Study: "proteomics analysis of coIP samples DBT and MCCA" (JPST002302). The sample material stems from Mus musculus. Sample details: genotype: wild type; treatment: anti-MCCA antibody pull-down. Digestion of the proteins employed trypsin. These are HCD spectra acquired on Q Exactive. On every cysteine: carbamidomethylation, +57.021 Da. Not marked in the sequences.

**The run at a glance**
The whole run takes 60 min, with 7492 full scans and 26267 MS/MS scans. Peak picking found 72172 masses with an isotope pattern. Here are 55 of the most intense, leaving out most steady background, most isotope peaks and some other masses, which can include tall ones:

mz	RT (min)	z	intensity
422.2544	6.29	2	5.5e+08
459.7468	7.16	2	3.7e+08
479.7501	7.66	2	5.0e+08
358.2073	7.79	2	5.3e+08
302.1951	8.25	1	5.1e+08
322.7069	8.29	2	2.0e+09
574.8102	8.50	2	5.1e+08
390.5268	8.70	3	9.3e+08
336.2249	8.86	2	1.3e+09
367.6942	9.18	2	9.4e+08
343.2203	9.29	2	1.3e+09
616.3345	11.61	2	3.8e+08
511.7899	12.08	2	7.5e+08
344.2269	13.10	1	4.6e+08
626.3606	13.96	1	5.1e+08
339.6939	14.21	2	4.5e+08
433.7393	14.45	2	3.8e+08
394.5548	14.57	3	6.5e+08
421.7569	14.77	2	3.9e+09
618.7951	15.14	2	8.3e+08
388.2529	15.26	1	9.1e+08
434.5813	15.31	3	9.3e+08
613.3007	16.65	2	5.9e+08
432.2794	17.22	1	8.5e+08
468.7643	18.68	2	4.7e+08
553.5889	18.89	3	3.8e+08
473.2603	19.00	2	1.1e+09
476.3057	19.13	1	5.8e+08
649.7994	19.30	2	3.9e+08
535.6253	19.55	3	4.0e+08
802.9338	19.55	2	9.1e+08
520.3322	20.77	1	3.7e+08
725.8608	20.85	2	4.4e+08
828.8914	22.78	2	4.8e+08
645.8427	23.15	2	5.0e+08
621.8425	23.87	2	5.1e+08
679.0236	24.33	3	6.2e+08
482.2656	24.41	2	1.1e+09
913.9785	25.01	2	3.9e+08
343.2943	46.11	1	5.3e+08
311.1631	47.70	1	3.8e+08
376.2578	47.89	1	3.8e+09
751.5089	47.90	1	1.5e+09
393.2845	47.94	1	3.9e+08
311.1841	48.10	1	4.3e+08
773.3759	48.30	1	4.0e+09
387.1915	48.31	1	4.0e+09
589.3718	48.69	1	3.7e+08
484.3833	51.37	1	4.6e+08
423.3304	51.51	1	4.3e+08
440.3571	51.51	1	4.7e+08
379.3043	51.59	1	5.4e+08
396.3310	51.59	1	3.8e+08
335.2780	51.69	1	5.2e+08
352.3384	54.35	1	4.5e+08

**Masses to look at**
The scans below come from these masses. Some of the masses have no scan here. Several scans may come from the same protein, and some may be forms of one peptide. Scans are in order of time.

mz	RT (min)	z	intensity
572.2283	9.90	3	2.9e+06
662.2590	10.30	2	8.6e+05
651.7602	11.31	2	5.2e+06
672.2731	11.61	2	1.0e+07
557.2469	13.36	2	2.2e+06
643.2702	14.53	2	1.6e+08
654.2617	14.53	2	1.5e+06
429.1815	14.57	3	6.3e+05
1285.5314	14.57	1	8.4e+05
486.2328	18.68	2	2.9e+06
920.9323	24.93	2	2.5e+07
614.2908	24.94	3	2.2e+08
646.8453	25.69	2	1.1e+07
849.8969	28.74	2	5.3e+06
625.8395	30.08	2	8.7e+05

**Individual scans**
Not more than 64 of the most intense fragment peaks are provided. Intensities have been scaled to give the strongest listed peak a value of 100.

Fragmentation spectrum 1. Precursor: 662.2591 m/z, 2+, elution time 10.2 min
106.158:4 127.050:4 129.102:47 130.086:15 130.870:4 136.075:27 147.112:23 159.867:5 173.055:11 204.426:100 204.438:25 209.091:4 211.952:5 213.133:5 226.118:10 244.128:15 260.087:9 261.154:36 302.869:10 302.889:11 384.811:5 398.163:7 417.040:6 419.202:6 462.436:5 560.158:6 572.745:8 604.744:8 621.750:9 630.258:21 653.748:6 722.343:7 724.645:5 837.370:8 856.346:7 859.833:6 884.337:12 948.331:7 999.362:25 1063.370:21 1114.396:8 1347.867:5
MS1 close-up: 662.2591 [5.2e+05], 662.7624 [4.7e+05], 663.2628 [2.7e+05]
Rank 1: DGSYDM[Oxidation]QIDNK with a sodium ion in place of a proton (+21.982 Da); the site is not settled
ID confidence: probable, 90%
Source protein: Methylcrotonoyl-CoA carboxylase subunit alpha, mitochondrial (Mccc1, Q99MR8)
Annotation:
y(1)-18	129.10
y(1)-17	130.09
Imm-Y	136.08
y(1)	147.11
b(2)	173.06
y(2)-17	244.13
b(3)	260.09
y(2)	261.15
b(5)	560.16
y(10)-64^2	572.75
y(10)^2	604.74
p-64^2	630.26
p-17^2	653.75
y(7)-64	837.37
y(7)-17	884.34
b(8)	948.33
b(9)-64	999.36
b(9)	1063.37

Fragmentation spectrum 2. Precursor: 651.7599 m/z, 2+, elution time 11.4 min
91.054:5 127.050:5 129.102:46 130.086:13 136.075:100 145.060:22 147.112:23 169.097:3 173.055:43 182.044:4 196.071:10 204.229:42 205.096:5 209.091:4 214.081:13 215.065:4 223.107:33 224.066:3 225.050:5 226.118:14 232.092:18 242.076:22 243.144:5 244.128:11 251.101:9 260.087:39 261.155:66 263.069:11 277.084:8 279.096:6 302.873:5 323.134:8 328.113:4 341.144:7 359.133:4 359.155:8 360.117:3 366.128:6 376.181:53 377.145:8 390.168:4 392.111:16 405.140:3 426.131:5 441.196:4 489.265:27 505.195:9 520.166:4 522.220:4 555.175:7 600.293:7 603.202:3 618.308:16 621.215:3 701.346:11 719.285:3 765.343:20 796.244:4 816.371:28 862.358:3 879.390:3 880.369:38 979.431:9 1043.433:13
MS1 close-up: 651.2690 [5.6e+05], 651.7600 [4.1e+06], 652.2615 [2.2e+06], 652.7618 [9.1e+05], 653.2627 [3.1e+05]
Against scan 1, the neutral mass is about 21.00 Da lighter. Recurring here: that scan's b(2), b(3), y(1) and y(2).
Rank 1: DGSYDM[Oxidation]Q[Deamidated]IDNK
ID confidence: secure, 99%
Source protein: Methylcrotonoyl-CoA carboxylase subunit alpha, mitochondrial (Mccc1, Q99MR8)
Annotation:
y(1)-18	129.10
y(1)-17	130.09
Imm-Y	136.08
a(2)	145.06
y(1)	147.11
b(2)	173.06
int(SY-28)	223.11
a(3)	232.09
b(3)-18	242.08
y(2)-18	243.14
y(2)-17	244.13
int(SY)	251.10
b(3)	260.09
y(2)	261.16
int(DM[Oxidation])	263.07
int(M[Oxidation]Q[Deamidated])	277.08
int(YD)	279.10
y(3)-17	359.16
int(SYD)	366.13
y(3)	376.18
int(M[Oxidation]Q[Deamidated]I)	390.17
int(DM[Oxidation]Q[Deamidated])	392.11
b(4)-18	405.14
int(YDM[Oxidation])	426.13
y(4)	489.27
int(DM[Oxidation]Q[Deamidated]I)	505.20
b(5)-18	520.17
y(8)^2	522.22
int(YDM[Oxidation]Q[Deamidated])	555.18
y(5)-18	600.29
y(5)	618.31
b(6)-64	621.22
y(6)-64	701.35
y(6)	765.34
b(7)-18	796.24
y(7)-64	816.37
y(7)-18	862.36
y(7)	880.37
y(8)-64	979.43
y(8)	1043.43

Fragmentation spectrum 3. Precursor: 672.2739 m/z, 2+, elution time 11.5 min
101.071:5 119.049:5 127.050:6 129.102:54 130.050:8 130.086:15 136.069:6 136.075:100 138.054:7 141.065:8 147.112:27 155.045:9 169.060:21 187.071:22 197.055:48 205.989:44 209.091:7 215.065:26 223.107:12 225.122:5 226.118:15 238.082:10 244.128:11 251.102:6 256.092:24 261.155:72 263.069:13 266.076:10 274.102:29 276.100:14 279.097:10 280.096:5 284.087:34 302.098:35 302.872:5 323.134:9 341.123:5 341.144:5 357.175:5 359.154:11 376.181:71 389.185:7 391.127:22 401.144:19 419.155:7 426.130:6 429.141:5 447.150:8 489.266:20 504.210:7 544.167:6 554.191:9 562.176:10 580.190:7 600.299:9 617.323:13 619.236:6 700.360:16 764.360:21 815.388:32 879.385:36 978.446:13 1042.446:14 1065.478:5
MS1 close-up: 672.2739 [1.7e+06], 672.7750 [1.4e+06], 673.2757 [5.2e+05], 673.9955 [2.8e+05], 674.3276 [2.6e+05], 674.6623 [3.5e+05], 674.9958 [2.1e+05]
Compared with scan 1, the neutral mass is about 20.03 Da heavier. Shared peaks include scan 1's y(1) and y(2). Moved by the same mass: that scan's b(5) to 580.19.
Rank 1: [Acetyl]-DGSYDM[Oxidation]QIDNK
ID confidence: probable, 85%
Source protein: Methylcrotonoyl-CoA carboxylase subunit alpha, mitochondrial (Mccc1, Q99MR8)
Annotation:
Imm-Q	101.07
y(1)-18	129.10
a(1)	130.05
y(1)-17	130.09
Imm-Y	136.08
y(1)	147.11
a(2)	187.07
b(2)-18	197.06
b(2)	215.07
int(SY-28)	223.11
y(2)-17	244.13
int(SY)	251.10
y(2)	261.16
int(DM[Oxidation])	263.07
a(3)	274.10
int(M[Oxidation]Q)	276.10
int(YD)	279.10
b(3)-18	284.09
b(3)	302.10
int(QID)	357.18
y(3)-17	359.15
y(3)	376.18
int(M[Oxidation]QI)	389.19
int(DM[Oxidation]Q)	391.13
int(YDM[Oxidation])	426.13
b(4)-18	447.15
y(4)	489.27
int(DM[Oxidation]QI)	504.21
int(YDM[Oxidation]Q)	554.19
b(5)-18	562.18
b(5)	580.19
y(5)-17	600.30
y(5)	617.32
y(6)-64	700.36
y(6)	764.36
y(7)-64	815.39
y(7)	879.39
y(8)-64	978.45
y(8)	1042.45
y(9)-64	1065.48

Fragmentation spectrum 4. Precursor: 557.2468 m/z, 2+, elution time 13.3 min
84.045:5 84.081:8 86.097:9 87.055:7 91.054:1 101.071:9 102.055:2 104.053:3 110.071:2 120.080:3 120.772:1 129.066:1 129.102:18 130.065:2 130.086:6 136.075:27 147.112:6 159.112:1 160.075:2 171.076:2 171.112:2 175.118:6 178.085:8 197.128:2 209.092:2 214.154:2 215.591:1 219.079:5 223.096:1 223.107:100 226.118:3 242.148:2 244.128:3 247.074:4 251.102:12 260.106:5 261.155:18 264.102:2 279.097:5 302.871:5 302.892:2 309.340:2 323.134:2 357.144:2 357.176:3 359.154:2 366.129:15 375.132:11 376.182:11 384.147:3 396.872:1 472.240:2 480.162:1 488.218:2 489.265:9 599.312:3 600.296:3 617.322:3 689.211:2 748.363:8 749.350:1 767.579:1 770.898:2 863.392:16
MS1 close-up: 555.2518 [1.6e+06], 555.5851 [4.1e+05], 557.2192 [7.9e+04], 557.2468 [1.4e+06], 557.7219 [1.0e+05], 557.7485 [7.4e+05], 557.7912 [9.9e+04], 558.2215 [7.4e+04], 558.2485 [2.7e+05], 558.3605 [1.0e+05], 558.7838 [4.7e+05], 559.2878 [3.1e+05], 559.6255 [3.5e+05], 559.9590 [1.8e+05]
Against scan 2, this peptide measures about 189.03 Da lighter. Shared peaks include scan 2's y(1), y(2), y(3) and y(4).
Rank 1: SYDMQIDNK
ID confidence: secure, 99%
Source protein: Methylcrotonoyl-CoA carboxylase subunit alpha, mitochondrial (Mccc1, Q99MR8)
Annotation:
Imm-Q-17	84.05
Imm-K-17	84.08
Imm-L/I	86.10
Imm-N	87.06
Imm-Q	101.07
Imm-M	104.05
y(1)-18	129.10
y(1)-17	130.09
Imm-Y	136.08
y(1)	147.11
int(QI-28)	214.15
int(DM-28)	219.08
a(2)	223.11
int(QI)	242.15
y(2)-17	244.13
int(DM)	247.07
b(2)	251.10
int(MQ)	260.11
y(2)	261.16
int(YD)	279.10
int(QID)	357.18
y(3)-17	359.15
b(3)	366.13
int(DMQ)	375.13
y(3)	376.18
y(4)-17	472.24
int(DMQI)	488.22
y(4)	489.27
y(5)-18	599.31
y(5)-17	600.30
y(5)	617.32
y(6)	748.36
y(7)	863.39

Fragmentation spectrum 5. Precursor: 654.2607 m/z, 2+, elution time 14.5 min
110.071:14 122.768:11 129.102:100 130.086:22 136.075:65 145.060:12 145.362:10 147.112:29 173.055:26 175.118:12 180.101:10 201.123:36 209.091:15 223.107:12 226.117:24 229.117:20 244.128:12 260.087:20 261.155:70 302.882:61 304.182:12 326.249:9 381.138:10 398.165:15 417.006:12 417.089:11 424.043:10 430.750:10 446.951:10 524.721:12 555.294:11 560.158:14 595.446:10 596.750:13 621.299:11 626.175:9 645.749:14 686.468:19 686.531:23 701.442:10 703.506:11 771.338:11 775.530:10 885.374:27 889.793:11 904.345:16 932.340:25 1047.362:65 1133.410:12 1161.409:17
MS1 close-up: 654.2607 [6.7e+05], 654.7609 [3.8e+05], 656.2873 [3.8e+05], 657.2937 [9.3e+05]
Against scan 1, the neutral mass is about 16.00 Da lighter. Recurring here: scan 1's b(2), b(3), b(5), y(1) and y(2). Moved by the same mass, divided by the ion's charge: scan 1's b(8) to 932.34, b(9) to 1047.36, y(10)^2 to 596.75.
Rank 1: DGSYDMQIDNK with a sodium ion in place of a proton (+21.982 Da); the site is not settled
ID confidence: probable, 90%
Source protein: Methylcrotonoyl-CoA carboxylase subunit alpha, mitochondrial (Mccc1, Q99MR8)
Annotation:
y(1)-18	129.10
y(1)-17	130.09
Imm-Y	136.08
a(2)	145.06
y(1)	147.11
b(2)	173.06
int(ID-28)	201.12
int(ID)	229.12
y(2)-17	244.13
b(3)	260.09
y(2)	261.16
y(8)^2	524.72
b(5)	560.16
y(10)^2	596.75
p-17^2	645.75
y(7)	885.37
a(8)	904.35
b(8)	932.34
b(9)	1047.36
a(10)	1133.41
b(10)	1161.41

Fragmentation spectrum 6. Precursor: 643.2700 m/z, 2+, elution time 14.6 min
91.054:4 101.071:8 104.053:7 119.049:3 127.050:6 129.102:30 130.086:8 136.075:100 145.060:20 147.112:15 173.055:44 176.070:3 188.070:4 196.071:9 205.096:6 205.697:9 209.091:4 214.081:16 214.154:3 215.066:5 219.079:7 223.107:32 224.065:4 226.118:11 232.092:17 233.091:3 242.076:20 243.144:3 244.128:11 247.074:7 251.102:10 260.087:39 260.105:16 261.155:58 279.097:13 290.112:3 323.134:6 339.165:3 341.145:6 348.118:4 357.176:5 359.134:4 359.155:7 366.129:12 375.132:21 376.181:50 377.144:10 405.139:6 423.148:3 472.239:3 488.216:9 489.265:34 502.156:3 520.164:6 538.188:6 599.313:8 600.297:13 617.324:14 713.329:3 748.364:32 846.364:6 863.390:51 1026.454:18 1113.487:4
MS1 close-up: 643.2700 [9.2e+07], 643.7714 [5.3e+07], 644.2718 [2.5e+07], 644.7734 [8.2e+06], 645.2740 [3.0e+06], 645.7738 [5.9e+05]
Relative to scan 5, this peptide measures about 21.98 Da lighter. The peaks in common include scan 5's b(2), b(3), y(1) and y(2). Shifted by that mass: that scan's y(7) to 863.39.
Rank 1: DGSYDMQIDNK
ID confidence: secure, 99%
Source protein: Methylcrotonoyl-CoA carboxylase subunit alpha, mitochondrial (Mccc1, Q99MR8)
Annotation:
Imm-Q	101.07
Imm-M	104.05
y(1)-18	129.10
y(1)-17	130.09
Imm-Y	136.08
a(2)	145.06
y(1)	147.11
b(2)	173.06
int(DM-28)	219.08
int(SY-28)	223.11
a(3)	232.09
int(SY-18)	233.09
b(3)-18	242.08
y(2)-18	243.14
y(2)-17	244.13
int(DM)	247.07
int(SY)	251.10
b(3)	260.09
int(MQ)	260.11
y(2)	261.16
int(YD)	279.10
int(SYD-18)	348.12
int(QID)	357.18
y(3)-17	359.16
int(SYD)	366.13
int(DMQ)	375.13
y(3)	376.18
b(4)-18	405.14
b(4)	423.15
y(4)-17	472.24
int(DMQI)	488.22
y(4)	489.27
b(5)-18	520.16
y(5)-18	599.31
y(5)-17	600.30
y(5)	617.32
y(6)	748.36
y(7)-17	846.36
y(7)	863.39
y(8)	1026.45
y(9)	1113.49

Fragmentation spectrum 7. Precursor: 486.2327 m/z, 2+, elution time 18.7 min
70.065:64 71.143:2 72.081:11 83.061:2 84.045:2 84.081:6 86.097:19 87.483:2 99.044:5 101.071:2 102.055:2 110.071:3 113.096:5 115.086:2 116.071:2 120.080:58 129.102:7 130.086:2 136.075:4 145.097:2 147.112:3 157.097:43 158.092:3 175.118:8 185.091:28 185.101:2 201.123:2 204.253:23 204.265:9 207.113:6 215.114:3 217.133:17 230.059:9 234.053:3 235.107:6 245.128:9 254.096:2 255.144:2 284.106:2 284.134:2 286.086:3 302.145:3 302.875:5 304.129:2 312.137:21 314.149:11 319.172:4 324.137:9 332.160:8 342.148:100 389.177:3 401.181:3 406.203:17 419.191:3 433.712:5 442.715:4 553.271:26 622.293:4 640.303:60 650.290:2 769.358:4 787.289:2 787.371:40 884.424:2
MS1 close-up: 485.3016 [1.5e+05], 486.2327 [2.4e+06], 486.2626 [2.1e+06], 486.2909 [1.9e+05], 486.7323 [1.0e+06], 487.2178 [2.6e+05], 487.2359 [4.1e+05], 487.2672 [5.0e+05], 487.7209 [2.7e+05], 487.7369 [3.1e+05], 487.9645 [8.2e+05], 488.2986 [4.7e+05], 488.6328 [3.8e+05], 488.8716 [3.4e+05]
Rank 1: SPFSFSSGR
ID confidence: secure, 99%
Source protein: Methylcrotonoyl-CoA carboxylase subunit alpha, mitochondrial (Mccc1, Q99MR8)
Annotation:
Imm-P	70.07
Imm-F	120.08
a(2)	157.10
y(1)-17	158.09
y(1)	175.12
b(2)	185.09
int(FS-28)	207.11
y(2)-17	215.11
int(PF-28)	217.13
int(FS)	235.11
int(PF)	245.13
y(3)-17	302.15
b(3)-18	314.15
y(3)	319.17
b(3)	332.16
y(4)-17	389.18
b(4)-18	401.18
y(4)	406.20
b(4)	419.19
y(8)-18^2	433.71
y(8)^2	442.72
y(5)	553.27
y(6)-18	622.29
y(6)	640.30
y(7)-18	769.36
y(7)	787.37
y(8)	884.42

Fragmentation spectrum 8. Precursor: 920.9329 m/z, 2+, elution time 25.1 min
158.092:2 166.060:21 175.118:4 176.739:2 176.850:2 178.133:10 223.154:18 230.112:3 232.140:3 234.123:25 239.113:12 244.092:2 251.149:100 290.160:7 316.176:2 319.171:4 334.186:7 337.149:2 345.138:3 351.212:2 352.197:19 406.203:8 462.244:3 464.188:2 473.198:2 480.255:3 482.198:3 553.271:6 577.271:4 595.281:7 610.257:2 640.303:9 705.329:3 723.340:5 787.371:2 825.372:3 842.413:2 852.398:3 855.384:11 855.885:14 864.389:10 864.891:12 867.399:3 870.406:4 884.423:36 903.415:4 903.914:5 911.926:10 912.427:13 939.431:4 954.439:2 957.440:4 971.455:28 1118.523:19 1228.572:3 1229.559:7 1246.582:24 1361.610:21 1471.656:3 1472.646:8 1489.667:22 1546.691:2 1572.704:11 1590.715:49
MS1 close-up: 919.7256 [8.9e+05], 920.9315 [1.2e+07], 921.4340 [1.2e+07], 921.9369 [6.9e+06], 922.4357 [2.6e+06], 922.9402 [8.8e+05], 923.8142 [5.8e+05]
Relative to scan 7, this peptide measures about 869.40 Da heavier. Shared peaks include scan 7's y(1), y(3), y(4), y(5), y(6), y(7) and y(8).
Rank 1: LHTQDQFSPFSFSSGR
ID confidence: secure, 99%
Source protein: Methylcrotonoyl-CoA carboxylase subunit alpha, mitochondrial (Mccc1, Q99MR8)
Annotation:
y(1)-17	158.09
y(1)	175.12
a(2)	223.15
int(TQ)	230.11
y(2)	232.14
int(HT)	239.11
int(QD)	244.09
b(2)	251.15
y(3)	319.17
b(3)-18	334.19
int(TQD)	345.14
b(3)	352.20
y(4)	406.20
b(4)-18	462.24
int(TQDQ)	473.20
b(4)	480.26
int(HTQD)	482.20
y(5)	553.27
b(5)-18	577.27
b(5)	595.28
y(6)	640.30
b(6)-18	705.33
b(6)	723.34
y(7)	787.37
a(7)	842.41
b(7)-18	852.40
y(15)-18^2	855.38
y(15)-18^2+i	855.89
y(15)^2	864.39
y(15)^2+i	864.89
y(8)-17	867.40
b(7)	870.41
y(8)	884.42
p-18^2	911.93
p-17^2	912.43
b(8)-18	939.43
b(8)	957.44
y(9)	971.46
y(10)	1118.52
y(11)-18	1228.57
y(11)-17	1229.56
y(11)	1246.58
y(12)	1361.61
y(13)-18	1471.66
y(13)-17	1472.65
y(13)	1489.67
y(14)-18	1572.70
y(14)	1590.72

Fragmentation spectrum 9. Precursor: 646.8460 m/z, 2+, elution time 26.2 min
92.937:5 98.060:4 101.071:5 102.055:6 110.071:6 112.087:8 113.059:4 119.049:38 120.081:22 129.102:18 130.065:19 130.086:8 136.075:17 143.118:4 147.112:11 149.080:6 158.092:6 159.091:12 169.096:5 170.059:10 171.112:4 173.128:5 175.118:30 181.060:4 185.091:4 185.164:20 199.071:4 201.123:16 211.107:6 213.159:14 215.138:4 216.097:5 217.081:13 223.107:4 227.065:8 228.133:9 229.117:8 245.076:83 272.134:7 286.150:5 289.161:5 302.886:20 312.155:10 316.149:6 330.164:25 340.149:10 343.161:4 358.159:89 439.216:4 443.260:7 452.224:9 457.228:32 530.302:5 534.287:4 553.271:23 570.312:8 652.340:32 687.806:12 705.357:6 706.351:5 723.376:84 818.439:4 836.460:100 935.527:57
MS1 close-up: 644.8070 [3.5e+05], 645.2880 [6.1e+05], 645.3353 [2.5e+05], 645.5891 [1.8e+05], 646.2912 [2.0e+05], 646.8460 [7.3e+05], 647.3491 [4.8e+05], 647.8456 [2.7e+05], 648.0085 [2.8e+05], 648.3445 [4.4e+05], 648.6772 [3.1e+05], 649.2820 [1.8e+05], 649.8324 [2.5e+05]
Rank 1: [Acetyl]-SDIVIAVTYNR
ID confidence: favoured, 80%
Source protein: Methylcrotonoyl-CoA carboxylase subunit alpha, mitochondrial (Mccc1, Q99MR8), if the peptide is right
Annotation:
a(1)	102.06
Imm-R-17	112.09
Imm-Y	136.08
int(AV-28)	143.12
y(1)-17	158.09
int(AV)	171.11
int(VT-28)	173.13
y(1)	175.12
int(IV-28)	185.16
int(VT)	201.12
int(IV)	213.16
a(2)	217.08
b(2)-18	227.07
int(DI)	229.12
b(2)	245.08
y(2)-17	272.13
y(2)	289.16
a(3)	330.16
b(3)-18	340.15
b(3)	358.16
b(4)-18	439.22
y(3)	452.22
b(4)	457.23
y(4)	553.27
b(5)	570.31
y(5)	652.34
y(6)-17	706.35
y(6)	723.38
y(7)	836.46
y(8)	935.53

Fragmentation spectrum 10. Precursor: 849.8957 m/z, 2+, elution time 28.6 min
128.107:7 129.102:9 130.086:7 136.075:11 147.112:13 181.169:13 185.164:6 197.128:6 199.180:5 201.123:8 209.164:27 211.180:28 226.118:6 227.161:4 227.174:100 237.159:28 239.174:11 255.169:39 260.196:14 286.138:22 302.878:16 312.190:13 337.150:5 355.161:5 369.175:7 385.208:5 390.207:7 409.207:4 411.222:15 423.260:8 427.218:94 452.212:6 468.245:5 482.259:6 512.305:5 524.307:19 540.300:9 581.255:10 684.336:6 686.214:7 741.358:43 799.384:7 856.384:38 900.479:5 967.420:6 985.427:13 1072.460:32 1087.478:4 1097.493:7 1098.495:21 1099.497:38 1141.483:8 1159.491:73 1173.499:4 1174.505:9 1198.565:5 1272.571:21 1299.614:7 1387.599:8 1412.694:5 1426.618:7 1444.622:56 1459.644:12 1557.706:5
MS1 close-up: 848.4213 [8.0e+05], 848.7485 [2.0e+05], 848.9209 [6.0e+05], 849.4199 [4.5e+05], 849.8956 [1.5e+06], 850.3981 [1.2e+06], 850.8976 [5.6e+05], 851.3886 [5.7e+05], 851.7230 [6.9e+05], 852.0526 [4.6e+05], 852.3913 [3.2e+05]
Rank 1: [Acetyl]-VLGDLSSEDGCTYLK
ID confidence: favoured, 75%
Source protein: Methylcrotonoyl-CoA carboxylase subunit alpha, mitochondrial (Mccc1, Q99MR8), if the peptide is right
Annotation:
y(1)-18	129.10
y(1)-17	130.09
Imm-Y	136.08
y(1)	147.11
int(LS)	201.12
a(2)	227.17
b(2)-18	237.16
b(2)	255.17
y(2)	260.20
int(LGD)	286.14
b(3)	312.19
b(4)-18	409.21
y(3)	423.26
b(4)	427.22
a(5)	512.31
y(4)	524.31
b(5)	540.30
y(5)	684.34
y(6)	741.36
y(7)	856.38
y(8)-18	967.42
y(8)	985.43
y(9)	1072.46
y(10)-18	1141.48
y(10)	1159.49
y(11)	1272.57
y(12)	1387.60
y(13)-18	1426.62
y(13)	1444.62
y(14)	1557.71

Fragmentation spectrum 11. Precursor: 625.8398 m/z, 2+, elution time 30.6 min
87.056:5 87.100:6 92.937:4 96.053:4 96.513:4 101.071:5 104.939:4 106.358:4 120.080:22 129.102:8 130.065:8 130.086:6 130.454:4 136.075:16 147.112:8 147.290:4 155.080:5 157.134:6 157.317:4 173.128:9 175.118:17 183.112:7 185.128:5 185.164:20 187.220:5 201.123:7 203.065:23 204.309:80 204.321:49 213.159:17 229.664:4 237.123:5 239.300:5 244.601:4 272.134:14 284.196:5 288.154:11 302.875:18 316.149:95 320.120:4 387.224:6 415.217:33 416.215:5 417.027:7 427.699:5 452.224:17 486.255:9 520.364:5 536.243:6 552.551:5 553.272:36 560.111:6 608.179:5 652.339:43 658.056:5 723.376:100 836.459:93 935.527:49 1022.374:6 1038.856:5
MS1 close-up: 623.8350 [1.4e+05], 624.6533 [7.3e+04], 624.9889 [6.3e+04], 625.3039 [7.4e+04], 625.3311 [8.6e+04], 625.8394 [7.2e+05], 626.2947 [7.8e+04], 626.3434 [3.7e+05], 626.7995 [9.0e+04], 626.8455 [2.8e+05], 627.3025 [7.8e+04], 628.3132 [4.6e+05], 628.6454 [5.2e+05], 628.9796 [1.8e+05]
Rank 1: SDIVIAVTYNR
ID confidence: secure, 99%
Source protein: Methylcrotonoyl-CoA carboxylase subunit alpha, mitochondrial (Mccc1, Q99MR8)
Annotation:
Imm-N	87.06
Imm-Y	136.08
int(IA-28)	157.13
int(VT-28)	173.13
y(1)	175.12
int(VT-18)	183.11
int(IA)	185.13
int(IV-28)	185.16
int(VT)	201.12
b(2)	203.07
int(IV)	213.16
y(2)-17	272.13
int(VIA)	284.20
a(3)	288.15
b(3)	316.15
a(4)	387.22
b(4)	415.22
y(3)	452.22
y(4)-17	536.24
y(4)	553.27
y(5)	652.34
y(6)	723.38
y(7)	836.46
y(8)	935.53

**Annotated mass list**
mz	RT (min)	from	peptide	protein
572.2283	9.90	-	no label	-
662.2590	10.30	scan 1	DGSYDM[Oxidation]QIDNK with a sodium ion in place of a proton (+21.982 Da); the site is not settled	Mccc1
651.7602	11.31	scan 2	DGSYDM[Oxidation]Q[Deamidated]IDNK	Mccc1
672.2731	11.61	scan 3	[Acetyl]-DGSYDM[Oxidation]QIDNK	Mccc1
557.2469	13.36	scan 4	SYDMQIDNK	Mccc1
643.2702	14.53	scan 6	DGSYDMQIDNK	Mccc1
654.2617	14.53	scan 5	DGSYDMQIDNK + a sodium ion in place of a proton (+21.982 Da) (site open)	Mccc1
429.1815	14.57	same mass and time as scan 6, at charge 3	DGSYDMQIDNK	Mccc1
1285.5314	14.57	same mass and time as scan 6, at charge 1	DGSYDMQIDNK	Mccc1
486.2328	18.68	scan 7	SPFSFSSGR	Mccc1
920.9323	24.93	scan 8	LHTQDQFSPFSFSSGR	Mccc1
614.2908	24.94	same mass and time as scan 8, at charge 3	LHTQDQFSPFSFSSGR	Mccc1
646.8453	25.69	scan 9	[Acetyl]-SDIVIAVTYNR (uncertain)	Mccc1, if the peptide is right
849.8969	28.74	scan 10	[Acetyl]-VLGDLSSEDGCTYLK (uncertain)	Mccc1, if the peptide is right
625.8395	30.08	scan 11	SDIVIAVTYNR	Mccc1

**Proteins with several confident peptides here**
- Scans 1, 2, 3, 4, 5, 6, 7, 8 and 11: 5 peptides of Methylcrotonoyl-CoA carboxylase subunit alpha, mitochondrial (Mccc1, Q99MR8). These scans cover residues 524-539 and 556-577 of its 717 residues. Scans 9 and 10 may belong here too.